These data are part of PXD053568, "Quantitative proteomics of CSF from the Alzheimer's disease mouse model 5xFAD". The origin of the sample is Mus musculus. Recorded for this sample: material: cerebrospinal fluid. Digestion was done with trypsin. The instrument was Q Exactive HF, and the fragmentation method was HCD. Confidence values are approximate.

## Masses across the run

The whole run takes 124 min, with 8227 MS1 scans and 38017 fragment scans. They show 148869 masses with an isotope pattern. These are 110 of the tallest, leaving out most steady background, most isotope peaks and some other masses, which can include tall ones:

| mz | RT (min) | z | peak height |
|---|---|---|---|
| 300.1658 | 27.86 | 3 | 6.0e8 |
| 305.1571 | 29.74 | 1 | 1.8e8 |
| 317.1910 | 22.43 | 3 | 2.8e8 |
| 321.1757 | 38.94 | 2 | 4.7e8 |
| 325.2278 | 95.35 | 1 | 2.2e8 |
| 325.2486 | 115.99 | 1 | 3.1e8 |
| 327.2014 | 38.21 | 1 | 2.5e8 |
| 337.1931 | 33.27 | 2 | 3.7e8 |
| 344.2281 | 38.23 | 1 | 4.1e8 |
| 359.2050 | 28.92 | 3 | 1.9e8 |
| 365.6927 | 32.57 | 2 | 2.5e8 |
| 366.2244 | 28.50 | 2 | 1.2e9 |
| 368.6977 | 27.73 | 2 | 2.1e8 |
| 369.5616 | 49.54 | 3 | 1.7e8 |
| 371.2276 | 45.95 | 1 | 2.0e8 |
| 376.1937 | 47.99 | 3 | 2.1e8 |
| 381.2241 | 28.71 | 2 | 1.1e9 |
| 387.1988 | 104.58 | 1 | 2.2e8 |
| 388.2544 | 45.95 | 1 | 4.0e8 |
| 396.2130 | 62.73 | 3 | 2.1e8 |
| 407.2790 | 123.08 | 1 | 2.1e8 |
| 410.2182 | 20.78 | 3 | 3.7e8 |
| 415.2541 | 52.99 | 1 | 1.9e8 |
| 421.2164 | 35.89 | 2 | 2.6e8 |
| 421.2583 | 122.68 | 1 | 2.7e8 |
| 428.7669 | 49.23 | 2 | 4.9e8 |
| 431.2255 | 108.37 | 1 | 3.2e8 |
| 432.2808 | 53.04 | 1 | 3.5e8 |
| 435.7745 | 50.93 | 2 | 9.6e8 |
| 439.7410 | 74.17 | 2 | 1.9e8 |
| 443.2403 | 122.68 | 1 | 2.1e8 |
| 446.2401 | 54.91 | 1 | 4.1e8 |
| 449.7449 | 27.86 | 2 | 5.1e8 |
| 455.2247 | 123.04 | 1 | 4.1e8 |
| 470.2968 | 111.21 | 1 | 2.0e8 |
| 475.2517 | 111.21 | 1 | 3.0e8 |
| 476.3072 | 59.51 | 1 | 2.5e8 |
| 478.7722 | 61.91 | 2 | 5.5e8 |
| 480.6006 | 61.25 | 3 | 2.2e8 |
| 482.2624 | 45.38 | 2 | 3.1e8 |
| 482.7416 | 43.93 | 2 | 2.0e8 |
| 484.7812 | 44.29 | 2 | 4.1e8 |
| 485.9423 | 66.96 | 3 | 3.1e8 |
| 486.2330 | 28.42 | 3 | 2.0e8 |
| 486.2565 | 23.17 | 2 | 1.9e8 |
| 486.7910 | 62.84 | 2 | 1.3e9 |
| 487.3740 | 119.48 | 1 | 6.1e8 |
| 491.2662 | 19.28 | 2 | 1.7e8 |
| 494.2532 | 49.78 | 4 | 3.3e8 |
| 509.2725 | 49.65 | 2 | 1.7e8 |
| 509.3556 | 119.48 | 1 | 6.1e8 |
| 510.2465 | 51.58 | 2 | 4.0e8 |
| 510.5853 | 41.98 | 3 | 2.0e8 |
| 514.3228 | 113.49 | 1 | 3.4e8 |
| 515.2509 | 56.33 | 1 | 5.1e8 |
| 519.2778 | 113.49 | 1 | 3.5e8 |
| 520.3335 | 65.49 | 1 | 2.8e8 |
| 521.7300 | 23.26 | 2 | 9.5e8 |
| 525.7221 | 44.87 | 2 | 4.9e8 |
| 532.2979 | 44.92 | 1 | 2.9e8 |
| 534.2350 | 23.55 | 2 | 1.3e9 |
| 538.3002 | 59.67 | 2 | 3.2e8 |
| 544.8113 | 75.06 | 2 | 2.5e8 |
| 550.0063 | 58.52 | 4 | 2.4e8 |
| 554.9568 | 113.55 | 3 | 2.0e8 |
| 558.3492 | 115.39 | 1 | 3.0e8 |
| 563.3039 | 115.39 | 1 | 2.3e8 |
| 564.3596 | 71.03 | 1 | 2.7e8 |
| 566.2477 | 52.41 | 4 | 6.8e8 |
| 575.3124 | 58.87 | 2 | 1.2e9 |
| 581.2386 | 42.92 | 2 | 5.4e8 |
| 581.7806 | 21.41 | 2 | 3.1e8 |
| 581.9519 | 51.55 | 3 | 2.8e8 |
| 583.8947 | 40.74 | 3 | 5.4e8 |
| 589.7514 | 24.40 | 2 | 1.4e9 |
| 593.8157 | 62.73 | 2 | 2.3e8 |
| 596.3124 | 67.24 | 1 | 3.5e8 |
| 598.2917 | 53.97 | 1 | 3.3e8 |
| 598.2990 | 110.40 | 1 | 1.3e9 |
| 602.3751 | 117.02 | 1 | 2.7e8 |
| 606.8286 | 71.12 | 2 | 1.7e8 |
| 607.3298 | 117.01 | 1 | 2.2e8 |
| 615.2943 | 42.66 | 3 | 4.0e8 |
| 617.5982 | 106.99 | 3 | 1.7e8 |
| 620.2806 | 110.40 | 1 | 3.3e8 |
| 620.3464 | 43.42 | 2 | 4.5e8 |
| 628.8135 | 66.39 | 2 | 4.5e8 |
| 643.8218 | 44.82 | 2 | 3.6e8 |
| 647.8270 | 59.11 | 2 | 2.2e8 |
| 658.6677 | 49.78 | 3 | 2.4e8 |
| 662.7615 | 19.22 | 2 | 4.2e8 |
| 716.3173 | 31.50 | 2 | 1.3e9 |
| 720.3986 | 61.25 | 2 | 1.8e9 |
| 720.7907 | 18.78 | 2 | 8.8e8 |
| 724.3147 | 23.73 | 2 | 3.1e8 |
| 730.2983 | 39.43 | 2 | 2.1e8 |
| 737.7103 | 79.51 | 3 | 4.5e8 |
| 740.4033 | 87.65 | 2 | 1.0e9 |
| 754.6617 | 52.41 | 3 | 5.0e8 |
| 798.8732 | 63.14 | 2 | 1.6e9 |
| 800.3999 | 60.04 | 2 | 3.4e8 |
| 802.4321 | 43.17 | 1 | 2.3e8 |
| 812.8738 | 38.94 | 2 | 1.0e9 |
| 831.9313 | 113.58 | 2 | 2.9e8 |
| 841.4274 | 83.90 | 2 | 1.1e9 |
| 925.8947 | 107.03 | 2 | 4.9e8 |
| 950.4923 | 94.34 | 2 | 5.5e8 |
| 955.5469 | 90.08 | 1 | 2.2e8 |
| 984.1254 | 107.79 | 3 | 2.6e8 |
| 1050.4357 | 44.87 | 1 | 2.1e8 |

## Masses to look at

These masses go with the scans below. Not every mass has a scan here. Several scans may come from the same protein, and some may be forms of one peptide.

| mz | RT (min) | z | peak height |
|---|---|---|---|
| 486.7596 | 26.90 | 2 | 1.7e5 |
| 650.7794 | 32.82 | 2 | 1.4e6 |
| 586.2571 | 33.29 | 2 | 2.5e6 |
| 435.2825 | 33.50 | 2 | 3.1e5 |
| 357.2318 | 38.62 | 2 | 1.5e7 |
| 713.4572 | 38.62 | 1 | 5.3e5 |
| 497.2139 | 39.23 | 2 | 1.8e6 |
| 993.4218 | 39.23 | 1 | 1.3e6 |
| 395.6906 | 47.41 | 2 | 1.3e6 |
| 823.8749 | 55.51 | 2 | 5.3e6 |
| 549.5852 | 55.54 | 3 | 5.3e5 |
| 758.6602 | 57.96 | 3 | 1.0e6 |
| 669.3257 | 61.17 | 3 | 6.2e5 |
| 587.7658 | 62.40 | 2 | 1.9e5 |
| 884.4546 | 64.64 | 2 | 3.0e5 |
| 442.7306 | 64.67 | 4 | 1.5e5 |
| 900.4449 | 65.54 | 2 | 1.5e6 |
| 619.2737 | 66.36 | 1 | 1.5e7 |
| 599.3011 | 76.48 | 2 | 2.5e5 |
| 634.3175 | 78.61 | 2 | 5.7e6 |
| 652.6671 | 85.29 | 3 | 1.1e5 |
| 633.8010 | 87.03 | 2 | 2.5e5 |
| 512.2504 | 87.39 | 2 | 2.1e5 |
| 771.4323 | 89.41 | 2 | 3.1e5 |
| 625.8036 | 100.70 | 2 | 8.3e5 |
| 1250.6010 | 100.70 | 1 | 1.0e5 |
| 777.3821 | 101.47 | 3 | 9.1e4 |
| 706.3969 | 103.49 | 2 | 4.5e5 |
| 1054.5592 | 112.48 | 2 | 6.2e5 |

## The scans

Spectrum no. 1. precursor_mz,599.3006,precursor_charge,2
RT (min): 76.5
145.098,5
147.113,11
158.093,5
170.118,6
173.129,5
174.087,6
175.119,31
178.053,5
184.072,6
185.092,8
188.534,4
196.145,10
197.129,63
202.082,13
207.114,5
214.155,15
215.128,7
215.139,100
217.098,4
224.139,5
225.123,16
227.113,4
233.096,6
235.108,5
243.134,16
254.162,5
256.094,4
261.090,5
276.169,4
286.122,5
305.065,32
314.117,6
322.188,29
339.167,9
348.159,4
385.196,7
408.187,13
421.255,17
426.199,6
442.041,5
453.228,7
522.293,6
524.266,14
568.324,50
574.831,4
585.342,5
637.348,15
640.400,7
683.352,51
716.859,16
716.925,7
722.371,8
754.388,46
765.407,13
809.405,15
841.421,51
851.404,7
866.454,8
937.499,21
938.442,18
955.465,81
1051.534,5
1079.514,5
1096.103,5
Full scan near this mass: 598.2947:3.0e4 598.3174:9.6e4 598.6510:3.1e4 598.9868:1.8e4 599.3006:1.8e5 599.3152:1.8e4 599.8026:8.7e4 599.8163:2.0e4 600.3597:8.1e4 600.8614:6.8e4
Proposed peptides:
* EINSADFVFR | 99%
Peak identities:
ion	m/z
y1	175.119
y2	322.188
y3	421.255
y4	568.324
y5	683.352
y6	754.388
y7	841.421
y8	955.465
b2	243.134
y1-NH3	158.093
y8-NH3	938.442
b2-H2O	225.123
b3-H2O	339.167
b4-H2O	426.199
a2	215.139
internal NS-CO	174.087
internal NS-H2O	184.072
internal NS	202.082

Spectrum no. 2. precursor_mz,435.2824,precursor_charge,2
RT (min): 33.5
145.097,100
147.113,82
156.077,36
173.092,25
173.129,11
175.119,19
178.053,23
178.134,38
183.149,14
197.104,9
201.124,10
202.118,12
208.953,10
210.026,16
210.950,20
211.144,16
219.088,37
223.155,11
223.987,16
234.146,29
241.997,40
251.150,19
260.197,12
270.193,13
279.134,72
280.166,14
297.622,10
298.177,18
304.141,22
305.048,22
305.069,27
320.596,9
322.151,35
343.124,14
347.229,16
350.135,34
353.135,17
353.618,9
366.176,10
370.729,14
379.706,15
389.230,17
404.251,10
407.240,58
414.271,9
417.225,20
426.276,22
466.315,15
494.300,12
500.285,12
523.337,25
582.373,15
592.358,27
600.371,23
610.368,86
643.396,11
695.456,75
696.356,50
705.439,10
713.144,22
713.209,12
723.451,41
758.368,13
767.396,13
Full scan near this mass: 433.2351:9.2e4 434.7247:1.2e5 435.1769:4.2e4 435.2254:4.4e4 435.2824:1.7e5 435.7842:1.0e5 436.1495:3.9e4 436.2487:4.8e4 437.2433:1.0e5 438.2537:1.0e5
Proposed peptides:
* RIPVGSLK | 98%
Peak identities:
ion	m/z
y1	147.113
y2	260.197
y3	347.229
y4	404.251
y6	600.371
b2	270.193
b4	466.315
b5	523.337
b6	610.368
b7	723.451
b6-H2O	592.358
b7-H2O	705.439
a6	582.373
a7	695.456
p-H2O(2+)	426.276

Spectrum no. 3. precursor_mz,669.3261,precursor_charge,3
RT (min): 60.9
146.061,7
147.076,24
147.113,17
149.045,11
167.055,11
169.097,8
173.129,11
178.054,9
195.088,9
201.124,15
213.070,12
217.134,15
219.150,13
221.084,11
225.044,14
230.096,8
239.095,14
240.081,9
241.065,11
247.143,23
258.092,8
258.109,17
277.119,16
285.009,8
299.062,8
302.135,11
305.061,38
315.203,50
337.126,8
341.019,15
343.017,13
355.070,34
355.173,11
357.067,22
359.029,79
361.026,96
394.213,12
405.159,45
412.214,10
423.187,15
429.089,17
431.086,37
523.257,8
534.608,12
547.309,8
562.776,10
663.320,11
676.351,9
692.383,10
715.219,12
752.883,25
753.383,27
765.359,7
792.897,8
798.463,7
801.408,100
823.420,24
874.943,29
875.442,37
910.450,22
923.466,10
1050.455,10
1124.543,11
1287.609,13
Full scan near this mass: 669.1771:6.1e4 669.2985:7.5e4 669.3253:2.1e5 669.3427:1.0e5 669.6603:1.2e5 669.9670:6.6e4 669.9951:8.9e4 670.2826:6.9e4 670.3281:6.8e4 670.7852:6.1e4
Proposed peptides:
* C[Carbamidomethyl]PFPPRPENGYVNYPAK | 90%
Peak identities:
ion	m/z
y1	147.113
y3	315.203
y13(2+)	752.883
y14(2+)	801.408
y14(3+)	534.608
y15(2+)	874.943
y16(2+)	923.466
b2	258.092
b3	405.159
y2-NH3	201.124
y14-NH3(2+)	792.897
b2-H2O	240.081
a2	230.096
p-H2O(3+)	663.320
y13(2+) 13C	753.383
y15(2+) 13C	875.442

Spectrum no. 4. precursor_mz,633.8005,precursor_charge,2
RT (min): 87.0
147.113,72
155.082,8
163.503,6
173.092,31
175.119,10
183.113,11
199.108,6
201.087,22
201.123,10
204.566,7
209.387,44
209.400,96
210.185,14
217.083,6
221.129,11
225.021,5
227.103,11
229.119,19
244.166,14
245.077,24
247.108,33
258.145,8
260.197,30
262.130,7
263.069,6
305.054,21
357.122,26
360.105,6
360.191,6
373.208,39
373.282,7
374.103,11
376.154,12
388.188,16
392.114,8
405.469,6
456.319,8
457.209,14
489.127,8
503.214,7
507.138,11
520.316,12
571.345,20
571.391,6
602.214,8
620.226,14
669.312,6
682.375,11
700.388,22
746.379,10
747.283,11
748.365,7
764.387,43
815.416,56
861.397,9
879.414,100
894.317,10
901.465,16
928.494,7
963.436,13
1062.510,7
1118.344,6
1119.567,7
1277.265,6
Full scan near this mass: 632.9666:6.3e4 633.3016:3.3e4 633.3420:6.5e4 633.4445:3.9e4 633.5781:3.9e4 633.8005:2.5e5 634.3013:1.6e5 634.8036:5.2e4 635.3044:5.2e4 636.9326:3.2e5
Proposed peptides:
* [Gln->pyro-Glu]-QYLDEDM[Oxidation]LLK | 99%
Peak identities:
ion	m/z
y1	147.113
y2	260.197
y3	373.282
y4	520.316
y6	764.387
y7	879.414
b3	388.188
b4	503.214
b6	747.283
b7	894.317
y4-CH4SO	456.319
y5-CH4SO	571.345
y6-CH4SO	700.388
y6-H2O	746.379
y7-CH4SO	815.416
y7-H2O	861.397
y8-CH4SO	928.494
a2	247.108
a3	360.191
internal DED	360.105
internal EDM[Oxidation]-H2O	374.103
internal DM[Oxidation]L	376.154
internal EDM[Oxidation]	392.114
internal DEDM[Oxidation]	507.138

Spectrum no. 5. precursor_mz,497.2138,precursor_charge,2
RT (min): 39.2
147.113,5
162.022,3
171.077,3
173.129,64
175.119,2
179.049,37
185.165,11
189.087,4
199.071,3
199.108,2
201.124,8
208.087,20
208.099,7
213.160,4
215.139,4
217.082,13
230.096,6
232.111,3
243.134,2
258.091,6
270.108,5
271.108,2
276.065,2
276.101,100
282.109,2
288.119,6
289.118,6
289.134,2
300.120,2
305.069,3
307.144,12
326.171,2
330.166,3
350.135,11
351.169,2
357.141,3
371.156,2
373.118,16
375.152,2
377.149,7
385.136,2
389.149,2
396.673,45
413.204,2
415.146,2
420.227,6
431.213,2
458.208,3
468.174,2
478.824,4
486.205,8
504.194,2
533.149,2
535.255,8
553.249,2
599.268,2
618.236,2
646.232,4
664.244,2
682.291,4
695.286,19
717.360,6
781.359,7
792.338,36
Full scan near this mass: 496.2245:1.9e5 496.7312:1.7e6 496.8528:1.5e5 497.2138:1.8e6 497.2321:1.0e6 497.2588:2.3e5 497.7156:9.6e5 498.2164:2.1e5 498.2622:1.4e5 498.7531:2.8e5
Proposed peptides:
* TDASELTPC[Carbamidomethyl] | 99%
Peak identities:
ion	m/z
y1	179.049
y2	276.101
y3	377.149
b2	217.082
b3	288.119
b4	375.152
b5	504.194
y2-H2O	258.091
b2-H2O	199.071
b3-H2O	270.108
b4-H2O	357.141
b6-H2O	599.268
a2	189.087
internal SEL	330.166
internal SELT	431.213

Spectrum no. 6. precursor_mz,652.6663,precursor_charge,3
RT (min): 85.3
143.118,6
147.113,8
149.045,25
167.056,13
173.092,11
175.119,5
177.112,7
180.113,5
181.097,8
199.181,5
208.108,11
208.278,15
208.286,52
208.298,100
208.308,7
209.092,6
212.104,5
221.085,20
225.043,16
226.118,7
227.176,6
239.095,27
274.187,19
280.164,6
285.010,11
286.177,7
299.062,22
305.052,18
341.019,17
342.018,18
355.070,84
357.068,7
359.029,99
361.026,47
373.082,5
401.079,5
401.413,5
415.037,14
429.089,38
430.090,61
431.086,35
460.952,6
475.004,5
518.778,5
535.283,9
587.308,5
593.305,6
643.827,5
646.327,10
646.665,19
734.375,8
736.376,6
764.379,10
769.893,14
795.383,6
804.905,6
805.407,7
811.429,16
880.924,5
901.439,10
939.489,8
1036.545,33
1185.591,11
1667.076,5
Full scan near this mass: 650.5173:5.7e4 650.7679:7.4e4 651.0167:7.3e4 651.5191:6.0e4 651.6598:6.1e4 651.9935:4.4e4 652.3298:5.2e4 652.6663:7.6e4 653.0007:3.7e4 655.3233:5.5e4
Proposed peptides:
* QPVYFFHPQYLSSVSR selected as M+1 | 90%
Peak identities:
ion	m/z
y1	175.119
y5	535.283
y7	811.429
y8	939.489
y9	1036.545
y9(2+)	518.778
y10(2+)	587.308
y12(2+)	734.375
b2	226.118
b2-H2O	208.108
b2-NH3	209.092
b6-H2O	764.379
b7-H2O	901.439
p-H2O(3+)	646.327
p-NH3(3+)	646.665

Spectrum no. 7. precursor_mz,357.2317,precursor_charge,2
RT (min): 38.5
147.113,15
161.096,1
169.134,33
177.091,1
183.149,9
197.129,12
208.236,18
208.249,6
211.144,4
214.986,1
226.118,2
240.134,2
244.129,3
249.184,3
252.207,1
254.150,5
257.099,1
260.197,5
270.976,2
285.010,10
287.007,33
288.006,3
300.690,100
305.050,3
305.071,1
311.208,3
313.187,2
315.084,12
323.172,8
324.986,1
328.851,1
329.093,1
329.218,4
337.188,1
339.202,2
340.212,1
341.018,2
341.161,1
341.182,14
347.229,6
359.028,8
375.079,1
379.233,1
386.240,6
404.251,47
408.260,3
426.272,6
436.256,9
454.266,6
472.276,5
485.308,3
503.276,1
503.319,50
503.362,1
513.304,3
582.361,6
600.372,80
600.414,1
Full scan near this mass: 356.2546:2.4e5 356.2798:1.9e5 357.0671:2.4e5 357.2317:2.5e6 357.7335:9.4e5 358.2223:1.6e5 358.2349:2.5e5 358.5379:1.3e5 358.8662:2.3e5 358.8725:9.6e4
Compared with scan 2, the neutral mass is about 156.10 Da lighter. Recurring here: scan 2's y1, y2, y3, y4 and y6. Moved by the same mass: that scan's b6 to 454.266 (b5 here).
Proposed peptides:
* IPVGSLK | 99%
Peak identities:
ion	m/z
y1	147.113
y2	260.197
y3	347.229
y4	404.251
y5	503.319
y6	600.372
y6(2+)	300.690
b2	211.144
b5	454.266
y3-H2O	329.218
y4-H2O	386.240
y5-H2O	485.308
y6-H2O	582.361
b5-H2O	436.256
a2	183.149
a5	426.272
internal PV-CO	169.134
internal PV	197.129
internal VGS-H2O	226.118
internal VGS	244.129
internal PVG	254.150
internal PVGS	341.182

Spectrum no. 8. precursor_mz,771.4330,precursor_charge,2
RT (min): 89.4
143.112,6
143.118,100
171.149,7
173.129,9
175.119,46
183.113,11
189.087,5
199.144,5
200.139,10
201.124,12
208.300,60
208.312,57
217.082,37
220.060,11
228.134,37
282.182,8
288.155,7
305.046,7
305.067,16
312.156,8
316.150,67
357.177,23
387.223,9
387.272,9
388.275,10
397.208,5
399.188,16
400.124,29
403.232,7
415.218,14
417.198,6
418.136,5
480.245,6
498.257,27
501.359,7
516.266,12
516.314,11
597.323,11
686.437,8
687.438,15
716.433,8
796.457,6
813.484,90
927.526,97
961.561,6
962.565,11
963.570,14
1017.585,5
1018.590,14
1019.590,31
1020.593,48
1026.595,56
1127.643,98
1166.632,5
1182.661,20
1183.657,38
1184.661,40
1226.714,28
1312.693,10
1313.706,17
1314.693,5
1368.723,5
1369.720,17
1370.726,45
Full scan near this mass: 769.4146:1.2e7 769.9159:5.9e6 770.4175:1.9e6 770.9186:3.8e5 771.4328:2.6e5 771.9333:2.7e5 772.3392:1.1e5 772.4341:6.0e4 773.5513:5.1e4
Proposed peptides:
* TDVVTVNPSIIIDR | 99%
Peak identities:
ion	m/z
y1	175.119
y3	403.232
y4	516.314
y6	716.433
y7	813.484
y8	927.526
y9	1026.595
y10	1127.643
y11	1226.714
b2	217.082
b3	316.150
b4	415.218
b5	516.266
y7-NH3	796.457
b4-H2O	397.208
b5-H2O	498.257
b6-H2O	597.323
a2	189.087
a3	288.155
a4	387.223
internal VV-CO	171.149
internal VT-CO	173.129
internal VT-H2O	183.113
internal VV	199.144
internal VT	201.124

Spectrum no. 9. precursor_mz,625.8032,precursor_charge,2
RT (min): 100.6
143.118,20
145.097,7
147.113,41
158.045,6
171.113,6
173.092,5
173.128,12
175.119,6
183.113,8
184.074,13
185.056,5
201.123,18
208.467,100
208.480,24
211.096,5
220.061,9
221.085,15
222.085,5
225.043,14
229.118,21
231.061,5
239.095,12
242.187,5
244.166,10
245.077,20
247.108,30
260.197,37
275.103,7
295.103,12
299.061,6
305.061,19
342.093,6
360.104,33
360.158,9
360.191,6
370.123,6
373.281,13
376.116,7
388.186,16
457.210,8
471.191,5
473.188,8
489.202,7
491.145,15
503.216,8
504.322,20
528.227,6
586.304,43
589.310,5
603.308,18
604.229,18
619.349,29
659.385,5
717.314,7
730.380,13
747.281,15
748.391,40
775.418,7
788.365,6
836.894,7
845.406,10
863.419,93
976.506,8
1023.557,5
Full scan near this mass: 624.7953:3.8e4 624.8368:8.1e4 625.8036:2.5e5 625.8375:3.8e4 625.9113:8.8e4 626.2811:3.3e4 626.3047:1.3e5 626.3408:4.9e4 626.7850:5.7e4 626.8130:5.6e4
Relative to scan 4, this peptide measures about 15.99 Da lighter. The peaks in common include that scan's b3, b4, b6, y1, y2 and y3. Moved by the same mass: that scan's y4 to 504.322, y6 to 748.391, y7 to 863.419.
Proposed peptides:
* [Gln->pyro-Glu]-QYLDEDMLLK | 99%
Peak identities:
ion	m/z
y1	147.113
y2	260.197
y3	373.281
y4	504.322
y5	619.349
y6	748.391
y7	863.419
y8	976.506
b2	275.103
b3	388.186
b4	503.216
b6	747.281
y2-H2O	242.187
y6-H2O	730.380
y7-H2O	845.406
a2	247.108
a3	360.191
internal DED-H2O	342.093
internal DED	360.104
internal DML	360.158
internal EDM	376.116
internal LDED	473.188
internal EDML	489.202
internal DEDM	491.145

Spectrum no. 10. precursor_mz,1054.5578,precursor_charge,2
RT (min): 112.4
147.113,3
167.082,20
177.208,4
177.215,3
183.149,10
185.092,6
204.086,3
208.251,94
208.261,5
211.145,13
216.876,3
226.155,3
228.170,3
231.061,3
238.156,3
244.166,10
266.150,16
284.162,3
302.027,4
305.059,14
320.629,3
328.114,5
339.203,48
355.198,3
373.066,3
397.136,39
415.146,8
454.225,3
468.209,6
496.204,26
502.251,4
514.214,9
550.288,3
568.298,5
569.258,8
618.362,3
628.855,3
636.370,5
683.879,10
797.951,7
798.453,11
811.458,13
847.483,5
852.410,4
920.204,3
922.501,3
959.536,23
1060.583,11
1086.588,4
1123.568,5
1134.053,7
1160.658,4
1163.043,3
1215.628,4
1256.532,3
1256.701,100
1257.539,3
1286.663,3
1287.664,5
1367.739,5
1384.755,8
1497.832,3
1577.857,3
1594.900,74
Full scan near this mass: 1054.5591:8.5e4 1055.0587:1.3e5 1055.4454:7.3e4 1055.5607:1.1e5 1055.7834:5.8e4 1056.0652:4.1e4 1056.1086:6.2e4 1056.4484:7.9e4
Proposed peptides: unidentified

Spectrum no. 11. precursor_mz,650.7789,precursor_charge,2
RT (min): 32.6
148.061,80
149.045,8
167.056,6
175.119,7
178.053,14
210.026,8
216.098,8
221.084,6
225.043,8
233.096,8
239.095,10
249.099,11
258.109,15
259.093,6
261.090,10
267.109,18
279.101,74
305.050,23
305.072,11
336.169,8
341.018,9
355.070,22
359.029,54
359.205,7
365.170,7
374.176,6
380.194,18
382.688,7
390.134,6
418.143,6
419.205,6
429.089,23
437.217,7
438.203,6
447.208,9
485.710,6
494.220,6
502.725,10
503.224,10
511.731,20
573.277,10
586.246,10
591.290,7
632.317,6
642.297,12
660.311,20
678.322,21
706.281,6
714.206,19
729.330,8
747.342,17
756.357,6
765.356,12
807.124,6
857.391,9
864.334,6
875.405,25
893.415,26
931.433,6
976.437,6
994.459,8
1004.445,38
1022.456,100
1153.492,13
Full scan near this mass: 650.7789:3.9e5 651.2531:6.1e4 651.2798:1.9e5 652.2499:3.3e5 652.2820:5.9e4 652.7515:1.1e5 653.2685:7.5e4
Proposed peptides:
* EHLGPGSSQEME | 99%
Peak identities:
ion	m/z
y1	148.061
y2	279.101
y8	864.334
b2	267.109
b3	380.194
b4	437.217
b6	591.290
b7	678.322
b8	765.356
b9	893.415
b9(2+)	447.208
b10	1022.456
b10(2+)	511.731
b11	1153.492
y2-H2O	261.090
y3-H2O	390.134
b2-H2O	249.099
b4-H2O	419.205
b6-H2O	573.277
b7-H2O	660.311
b8-H2O	747.342
b8-H2O(2+)	374.176
b9-H2O	875.405
b9-H2O(2+)	438.203
b10-H2O	1004.445
b10-H2O(2+)	502.725
b10-NH3(2+)	503.224
a10	994.459
internal SQ	216.098
internal QE	258.109
internal PGSSQE	586.246

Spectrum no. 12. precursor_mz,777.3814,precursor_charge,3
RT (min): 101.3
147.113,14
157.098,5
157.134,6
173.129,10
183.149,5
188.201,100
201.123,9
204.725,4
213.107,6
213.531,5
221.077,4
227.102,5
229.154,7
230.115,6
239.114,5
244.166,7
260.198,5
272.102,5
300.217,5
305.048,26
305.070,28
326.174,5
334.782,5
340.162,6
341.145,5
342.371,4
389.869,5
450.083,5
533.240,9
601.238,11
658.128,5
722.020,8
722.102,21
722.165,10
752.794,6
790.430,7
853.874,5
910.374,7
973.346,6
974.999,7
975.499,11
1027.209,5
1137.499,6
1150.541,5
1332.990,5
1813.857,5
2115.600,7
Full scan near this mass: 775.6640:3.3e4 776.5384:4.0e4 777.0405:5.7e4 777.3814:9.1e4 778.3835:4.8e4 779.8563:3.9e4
Proposed peptides: not identified

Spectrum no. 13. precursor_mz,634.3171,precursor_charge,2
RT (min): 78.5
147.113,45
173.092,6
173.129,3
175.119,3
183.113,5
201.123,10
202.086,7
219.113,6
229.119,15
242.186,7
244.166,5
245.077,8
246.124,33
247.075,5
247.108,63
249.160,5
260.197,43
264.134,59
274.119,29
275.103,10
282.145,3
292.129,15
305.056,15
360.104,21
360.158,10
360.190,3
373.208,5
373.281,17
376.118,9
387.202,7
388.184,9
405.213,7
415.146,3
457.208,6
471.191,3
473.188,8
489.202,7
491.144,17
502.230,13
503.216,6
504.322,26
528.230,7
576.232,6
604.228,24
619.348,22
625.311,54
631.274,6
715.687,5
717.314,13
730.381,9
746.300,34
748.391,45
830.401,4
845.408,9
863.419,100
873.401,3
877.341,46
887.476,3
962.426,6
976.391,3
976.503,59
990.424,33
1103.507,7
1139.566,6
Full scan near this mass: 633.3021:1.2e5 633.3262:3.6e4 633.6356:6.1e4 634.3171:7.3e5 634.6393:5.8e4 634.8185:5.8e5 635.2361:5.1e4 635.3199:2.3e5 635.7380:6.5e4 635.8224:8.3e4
Relative to scan 9, this peptide measures about 17.03 Da heavier. Shared peaks include scan 9's y1, y2, y3, y4, y5, y6, y7 and y8. Moved by the same mass: that scan's b2 to 292.129, b3 to 405.213.
Proposed peptides:
* QYLDEDMLLK | 99%
Peak identities:
ion	m/z
y1	147.113
y2	260.197
y3	373.281
y4	504.322
y5	619.348
y6	748.391
y7	863.419
y8	976.503
y9	1139.566
b2	292.129
b3	405.213
y2-H2O	242.186
y6-H2O	730.381
y7-H2O	845.408
b2-H2O	274.119
b2-NH3	275.103
b3-H2O	387.202
b3-NH3	388.184
b4-H2O	502.230
b4-NH3	503.216
b5-H2O	631.274
b6-H2O	746.300
b7-H2O	877.341
b8-H2O	990.424
b9-H2O	1103.507
a2	264.134
p-H2O(2+)	625.311
internal LD-CO	201.123
internal LD	229.119
internal DE	245.077
internal DM	247.075
internal DED	360.104
internal DML	360.158
internal EDM	376.118
internal LDED	473.188
internal EDML	489.202
internal DEDM	491.144

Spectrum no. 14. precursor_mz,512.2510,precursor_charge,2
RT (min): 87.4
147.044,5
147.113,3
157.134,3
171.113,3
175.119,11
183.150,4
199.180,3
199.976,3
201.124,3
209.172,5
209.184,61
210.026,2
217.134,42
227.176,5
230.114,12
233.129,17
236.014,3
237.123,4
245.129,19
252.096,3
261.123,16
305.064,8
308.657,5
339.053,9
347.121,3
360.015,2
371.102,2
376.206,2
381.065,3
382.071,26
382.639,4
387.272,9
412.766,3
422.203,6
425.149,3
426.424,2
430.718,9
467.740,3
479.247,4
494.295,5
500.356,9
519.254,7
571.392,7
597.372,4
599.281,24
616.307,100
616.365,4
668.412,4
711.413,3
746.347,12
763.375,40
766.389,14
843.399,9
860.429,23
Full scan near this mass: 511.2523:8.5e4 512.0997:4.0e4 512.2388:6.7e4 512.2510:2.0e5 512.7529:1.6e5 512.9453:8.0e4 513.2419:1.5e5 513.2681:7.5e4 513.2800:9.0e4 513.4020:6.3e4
Proposed peptides: no confident match

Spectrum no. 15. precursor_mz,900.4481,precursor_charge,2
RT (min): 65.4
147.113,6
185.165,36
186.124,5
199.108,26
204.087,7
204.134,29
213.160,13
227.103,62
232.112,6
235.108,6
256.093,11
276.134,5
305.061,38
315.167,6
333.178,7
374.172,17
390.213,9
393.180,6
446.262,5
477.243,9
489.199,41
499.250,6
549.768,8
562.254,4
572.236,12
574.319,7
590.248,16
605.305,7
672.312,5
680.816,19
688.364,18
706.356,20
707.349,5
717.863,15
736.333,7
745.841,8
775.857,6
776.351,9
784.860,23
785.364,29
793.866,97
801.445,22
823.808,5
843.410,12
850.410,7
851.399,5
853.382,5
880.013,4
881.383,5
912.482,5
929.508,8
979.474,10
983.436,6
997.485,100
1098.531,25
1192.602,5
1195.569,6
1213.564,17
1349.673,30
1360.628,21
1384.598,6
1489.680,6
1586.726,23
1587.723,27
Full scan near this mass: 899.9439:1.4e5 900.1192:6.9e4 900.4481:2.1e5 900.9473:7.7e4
Proposed peptides: unassigned

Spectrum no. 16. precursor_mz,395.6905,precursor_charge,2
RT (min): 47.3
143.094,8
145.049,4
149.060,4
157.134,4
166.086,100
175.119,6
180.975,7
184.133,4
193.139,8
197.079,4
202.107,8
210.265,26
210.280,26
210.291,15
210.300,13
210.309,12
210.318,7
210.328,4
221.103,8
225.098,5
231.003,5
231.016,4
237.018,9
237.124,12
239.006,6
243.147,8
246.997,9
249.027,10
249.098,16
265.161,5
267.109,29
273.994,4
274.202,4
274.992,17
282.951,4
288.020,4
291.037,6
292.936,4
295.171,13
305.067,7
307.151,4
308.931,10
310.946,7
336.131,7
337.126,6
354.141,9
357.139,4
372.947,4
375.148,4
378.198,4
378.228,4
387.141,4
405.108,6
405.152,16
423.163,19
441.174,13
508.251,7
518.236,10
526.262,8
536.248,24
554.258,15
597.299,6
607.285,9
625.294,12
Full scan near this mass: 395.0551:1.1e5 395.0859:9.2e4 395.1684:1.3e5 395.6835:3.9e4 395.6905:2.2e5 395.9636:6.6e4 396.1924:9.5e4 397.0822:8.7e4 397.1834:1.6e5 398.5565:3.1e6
Proposed peptides:
* EHSSLAF | 98%
Peak identities:
ion	m/z
y1	166.086
y2	237.124
b2	267.109
b3	354.141
b4	441.174
b5	554.258
b6	625.294
b2-H2O	249.098
b3-H2O	336.131
b4-H2O	423.163
b5-H2O	536.248
b6-H2O	607.285
a5	526.262
a6	597.299
internal HS	225.098

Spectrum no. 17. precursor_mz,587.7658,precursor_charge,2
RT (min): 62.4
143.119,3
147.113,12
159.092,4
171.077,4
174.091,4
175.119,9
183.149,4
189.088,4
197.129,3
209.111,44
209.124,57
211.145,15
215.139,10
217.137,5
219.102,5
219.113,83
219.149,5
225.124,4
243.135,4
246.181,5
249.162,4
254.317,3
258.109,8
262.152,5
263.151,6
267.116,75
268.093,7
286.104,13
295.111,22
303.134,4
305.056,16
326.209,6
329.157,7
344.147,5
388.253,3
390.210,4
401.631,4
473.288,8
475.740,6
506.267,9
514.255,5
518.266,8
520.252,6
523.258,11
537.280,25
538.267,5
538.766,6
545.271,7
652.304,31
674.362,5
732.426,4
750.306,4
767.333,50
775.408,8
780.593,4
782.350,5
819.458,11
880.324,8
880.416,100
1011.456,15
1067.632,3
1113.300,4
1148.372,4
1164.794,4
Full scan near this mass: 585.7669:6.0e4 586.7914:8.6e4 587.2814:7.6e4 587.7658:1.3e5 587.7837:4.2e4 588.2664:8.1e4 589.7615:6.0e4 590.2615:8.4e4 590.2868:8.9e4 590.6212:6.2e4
Proposed peptides:
* YMLDDFQSR | 99%
Peak identities:
ion	m/z
y1	175.119
y2	262.152
y3	390.210
y4	537.280
y5	652.304
y6	767.333
y7	880.416
y8	1011.456
b2	295.111
y4-NH3	520.252
y6-NH3	750.306
a2	267.116
internal LDD	344.147

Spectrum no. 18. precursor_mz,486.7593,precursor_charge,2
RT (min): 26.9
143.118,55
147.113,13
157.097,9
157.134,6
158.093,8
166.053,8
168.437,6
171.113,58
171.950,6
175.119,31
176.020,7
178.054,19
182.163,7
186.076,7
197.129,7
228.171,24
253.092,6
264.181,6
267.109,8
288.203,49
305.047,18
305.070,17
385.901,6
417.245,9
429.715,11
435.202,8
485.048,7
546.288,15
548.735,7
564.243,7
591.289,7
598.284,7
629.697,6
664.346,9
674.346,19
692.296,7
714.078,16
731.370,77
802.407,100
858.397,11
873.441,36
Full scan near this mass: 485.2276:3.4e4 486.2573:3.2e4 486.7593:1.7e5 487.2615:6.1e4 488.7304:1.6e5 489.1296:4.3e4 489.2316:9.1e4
Proposed peptides:
* VAAGGAEELR | 99%
Peak identities:
ion	m/z
y1	175.119
y2	288.203
y3	417.245
y4	546.288
y6	674.346
y7	731.370
y8	802.407
y9	873.441
b2	171.113
y1-NH3	158.093
a2	143.118

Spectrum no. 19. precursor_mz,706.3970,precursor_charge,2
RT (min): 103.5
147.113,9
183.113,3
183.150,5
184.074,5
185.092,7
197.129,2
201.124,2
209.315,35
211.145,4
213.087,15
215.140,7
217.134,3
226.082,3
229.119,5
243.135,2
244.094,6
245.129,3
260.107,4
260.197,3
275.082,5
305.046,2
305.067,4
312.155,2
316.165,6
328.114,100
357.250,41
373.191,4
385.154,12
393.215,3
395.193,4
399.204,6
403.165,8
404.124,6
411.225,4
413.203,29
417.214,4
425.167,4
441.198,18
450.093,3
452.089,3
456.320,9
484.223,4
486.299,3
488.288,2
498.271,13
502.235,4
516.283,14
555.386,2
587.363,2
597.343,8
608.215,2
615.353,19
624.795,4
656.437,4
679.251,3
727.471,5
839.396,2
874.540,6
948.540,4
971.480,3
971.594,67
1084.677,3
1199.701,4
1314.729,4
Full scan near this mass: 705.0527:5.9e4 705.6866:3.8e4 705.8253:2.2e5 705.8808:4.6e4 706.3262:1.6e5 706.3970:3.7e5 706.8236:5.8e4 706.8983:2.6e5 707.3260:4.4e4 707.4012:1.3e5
Proposed peptides:
* PDDLPFATVVPLK | 99%
Peak identities:
ion	m/z
y1	147.113
y2	260.197
y3	357.250
y4	456.320
y5	555.386
y6	656.437
y7	727.471
y8	874.540
y9	971.594
y9(2+)	486.299
y10	1084.677
y11	1199.701
y12	1314.729
b2	213.087
b3	328.114
b4	441.198
b8-H2O	839.396
a2	185.092
a4	413.203
internal TV-H2O	183.113
internal LP-CO	183.150
internal VP	197.129
internal TV	201.124
internal LP	211.145
internal PF-CO	217.134
internal DL	229.119
internal PF	245.129
internal PFA	316.165
internal PFAT	417.214
internal PFATV	516.283
internal PFATVV	615.353

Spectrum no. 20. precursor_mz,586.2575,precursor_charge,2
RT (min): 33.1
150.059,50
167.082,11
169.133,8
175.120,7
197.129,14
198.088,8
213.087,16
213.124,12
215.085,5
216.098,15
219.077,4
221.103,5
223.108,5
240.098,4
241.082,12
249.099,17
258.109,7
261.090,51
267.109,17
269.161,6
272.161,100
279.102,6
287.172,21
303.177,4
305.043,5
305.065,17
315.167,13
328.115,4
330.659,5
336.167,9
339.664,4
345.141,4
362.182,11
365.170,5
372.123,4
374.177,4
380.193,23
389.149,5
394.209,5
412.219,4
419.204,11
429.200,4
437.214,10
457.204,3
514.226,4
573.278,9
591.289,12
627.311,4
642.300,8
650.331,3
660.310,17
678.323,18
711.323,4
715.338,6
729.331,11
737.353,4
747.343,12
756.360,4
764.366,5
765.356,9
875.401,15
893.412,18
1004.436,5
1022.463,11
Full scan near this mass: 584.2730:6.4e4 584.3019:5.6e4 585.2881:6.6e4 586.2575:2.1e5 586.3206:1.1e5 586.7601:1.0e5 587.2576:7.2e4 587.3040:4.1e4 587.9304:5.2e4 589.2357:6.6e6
Relative to scan 11, this peptide measures about 129.04 Da lighter. Shared peaks include that scan's b2, b3, b4, b6, b7, b8, b9 and b10. Moved by the same mass: scan 11's y2 to 150.059 (y1 here).
Proposed peptides:
* EHLGPGSSQEM | 99%
Peak identities:
ion	m/z
y1	150.059
y2	279.102
b2	267.109
b3	380.193
b4	437.214
b6	591.289
b7	678.323
b7(2+)	339.664
b8	765.356
b9	893.412
b10	1022.463
y2-H2O	261.090
y3-H2O	389.149
b2-H2O	249.099
b3-H2O	362.182
b4-H2O	419.204
b6-H2O	573.278
b7-H2O	660.310
b7-H2O(2+)	330.659
b8-H2O	747.343
b8-H2O(2+)	374.177
b9-H2O	875.401
b10-H2O	1004.436
a7	650.331
internal SQ-H2O	198.088
internal SQ	216.098
internal QE-H2O	240.098
internal QE	258.109
internal SQE	345.141
internal PGSSQ	457.204

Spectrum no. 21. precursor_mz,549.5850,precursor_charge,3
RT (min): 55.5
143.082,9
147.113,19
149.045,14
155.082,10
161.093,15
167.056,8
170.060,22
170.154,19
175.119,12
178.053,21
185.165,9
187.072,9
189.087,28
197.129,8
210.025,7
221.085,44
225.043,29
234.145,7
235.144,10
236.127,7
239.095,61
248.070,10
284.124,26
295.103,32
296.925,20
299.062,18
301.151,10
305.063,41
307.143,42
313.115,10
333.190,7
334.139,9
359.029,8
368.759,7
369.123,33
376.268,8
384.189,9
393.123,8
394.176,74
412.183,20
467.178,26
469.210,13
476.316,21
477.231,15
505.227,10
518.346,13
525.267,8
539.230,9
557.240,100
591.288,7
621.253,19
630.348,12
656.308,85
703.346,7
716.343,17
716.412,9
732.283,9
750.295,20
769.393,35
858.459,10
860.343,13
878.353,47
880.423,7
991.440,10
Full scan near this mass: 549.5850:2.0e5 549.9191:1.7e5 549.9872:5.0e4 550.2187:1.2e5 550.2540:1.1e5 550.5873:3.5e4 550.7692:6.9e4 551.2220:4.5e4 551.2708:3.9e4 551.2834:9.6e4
Proposed peptides:
* TSYDPGEQIVYSC[Carbamidomethyl]K | 99%
Peak identities:
ion	m/z
y1	147.113
y2	307.143
y3	394.176
y4	557.240
y5	656.308
y6	769.393
b2	189.087
b4	467.178
b6	621.253
b7	750.295
b8	878.353
b9	991.440
y4-H2O	539.230
y7-NH3	880.423
b3-H2O	334.139
b7-H2O	732.283
b8-H2O	860.343
a2	161.093
internal PG	155.082
internal GE	187.072
internal SC[Carbamidomethyl]	248.070
internal PGE	284.124
internal PGEQ	412.183
internal PGEQI	525.267

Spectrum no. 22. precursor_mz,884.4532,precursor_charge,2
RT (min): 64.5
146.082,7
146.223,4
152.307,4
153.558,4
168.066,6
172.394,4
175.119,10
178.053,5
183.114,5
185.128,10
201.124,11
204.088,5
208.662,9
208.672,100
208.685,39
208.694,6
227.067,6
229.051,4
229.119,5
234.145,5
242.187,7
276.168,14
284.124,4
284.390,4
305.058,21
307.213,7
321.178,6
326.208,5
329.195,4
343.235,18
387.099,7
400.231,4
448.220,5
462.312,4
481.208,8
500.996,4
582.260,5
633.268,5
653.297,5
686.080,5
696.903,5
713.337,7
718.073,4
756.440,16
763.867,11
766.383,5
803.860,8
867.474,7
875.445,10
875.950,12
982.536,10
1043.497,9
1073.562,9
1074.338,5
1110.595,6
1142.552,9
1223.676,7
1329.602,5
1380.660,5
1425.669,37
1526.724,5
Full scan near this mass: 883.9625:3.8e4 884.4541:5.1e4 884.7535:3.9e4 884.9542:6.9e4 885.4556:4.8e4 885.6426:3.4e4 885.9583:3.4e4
Proposed peptides:
* KLTPGEVYNLATC[Carbamidomethyl]SSK | 99%
Peak identities:
ion	m/z
y2	234.145
y3	321.178
y4	481.208
y5	582.260
y6	653.297
y7	766.383
y9	1043.497
y10	1142.552
y13	1425.669
y13(2+)	713.337
y14	1526.724
y14(2+)	763.867
b2	242.187
b3	343.235
b3-NH3	326.208
p-H2O(2+)	875.445
p-NH3(2+)	875.950
internal PGE	284.124

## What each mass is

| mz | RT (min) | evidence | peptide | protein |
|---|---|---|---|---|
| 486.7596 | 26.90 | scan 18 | VAAGGAEELR | Nptx1 |
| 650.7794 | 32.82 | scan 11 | EHLGPGSSQEME | Scg2 |
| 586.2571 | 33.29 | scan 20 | EHLGPGSSQEM | Scg2 |
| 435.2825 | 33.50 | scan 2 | RIPVGSLK | Scg2 |
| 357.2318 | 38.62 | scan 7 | IPVGSLK | Scg2 |
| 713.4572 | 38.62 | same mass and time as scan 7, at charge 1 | IPVGSLK | Scg2 |
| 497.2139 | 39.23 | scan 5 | TDASELTPC[Carbamidomethyl] | Apoh |
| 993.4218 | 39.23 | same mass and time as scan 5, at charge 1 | TDASELTPC[Carbamidomethyl] | Apoh |
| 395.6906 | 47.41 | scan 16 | EHSSLAF | Apoh |
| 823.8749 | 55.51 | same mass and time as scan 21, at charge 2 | TSYDPGEQIVYSC[Carbamidomethyl]K | Apoh |
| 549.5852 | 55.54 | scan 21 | TSYDPGEQIVYSC[Carbamidomethyl]K | Apoh |
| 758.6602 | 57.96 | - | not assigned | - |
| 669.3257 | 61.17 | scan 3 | C[Carbamidomethyl]PFPPRPENGYVNYPAK | Apoh |
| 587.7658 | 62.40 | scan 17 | YMLDDFQSR | St8sia5 |
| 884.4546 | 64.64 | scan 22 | KLTPGEVYNLATC[Carbamidomethyl]SSK | Nptx1 |
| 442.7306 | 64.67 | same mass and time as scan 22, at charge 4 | KLTPGEVYNLATC[Carbamidomethyl]SSK | Nptx1 |
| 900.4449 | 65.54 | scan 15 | not assigned | - |
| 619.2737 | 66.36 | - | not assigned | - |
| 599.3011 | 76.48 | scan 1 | EINSADFVFR | St8sia5 |
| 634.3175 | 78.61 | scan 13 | QYLDEDMLLK | Scg2 |
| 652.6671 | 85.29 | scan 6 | QPVYFFHPQYLSSVSR selected as M+1 | St8sia5 |
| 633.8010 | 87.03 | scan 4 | [Gln->pyro-Glu]-QYLDEDM[Oxidation]LLK | Scg2 |
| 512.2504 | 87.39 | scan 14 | not assigned | - |
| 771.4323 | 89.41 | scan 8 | TDVVTVNPSIIIDR | St8sia5 |
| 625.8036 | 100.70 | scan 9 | [Gln->pyro-Glu]-QYLDEDMLLK | Scg2 |
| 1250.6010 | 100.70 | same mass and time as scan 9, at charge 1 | [Gln->pyro-Glu]-QYLDEDMLLK | Scg2 |
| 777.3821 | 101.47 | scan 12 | not assigned | - |
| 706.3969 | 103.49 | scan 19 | PDDLPFATVVPLK | Apoh |
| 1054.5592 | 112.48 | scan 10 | not assigned | - |

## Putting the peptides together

- Scans 1, 6, 8 and 17: 4 peptides of Alpha-2,8-sialyltransferase 8E (St8sia5, P70126). These scans cover residues 217-226, 244-257 and 299-323 of its 412 residues.
- Scans 2, 4, 7, 9, 11, 13 and 20: 5 peptides of Secretogranin-2 (Scg2, Q03517). These scans cover residues 549-560, 568-575 and 583-592 of its 617 residues.
- Scans 3, 5, 16, 19 and 21: 5 peptides of Beta-2-glycoprotein 1 (Apoh, Q01339). These scans cover residues 26-52, 205-221, 328-334 and 337-345 of its 345 residues.
- Scans 18 and 22: 2 peptides of Neuronal pentraxin-1 (Nptx1, Q62443). These scans cover residues 46-55 and 385-400 of its 432 residues.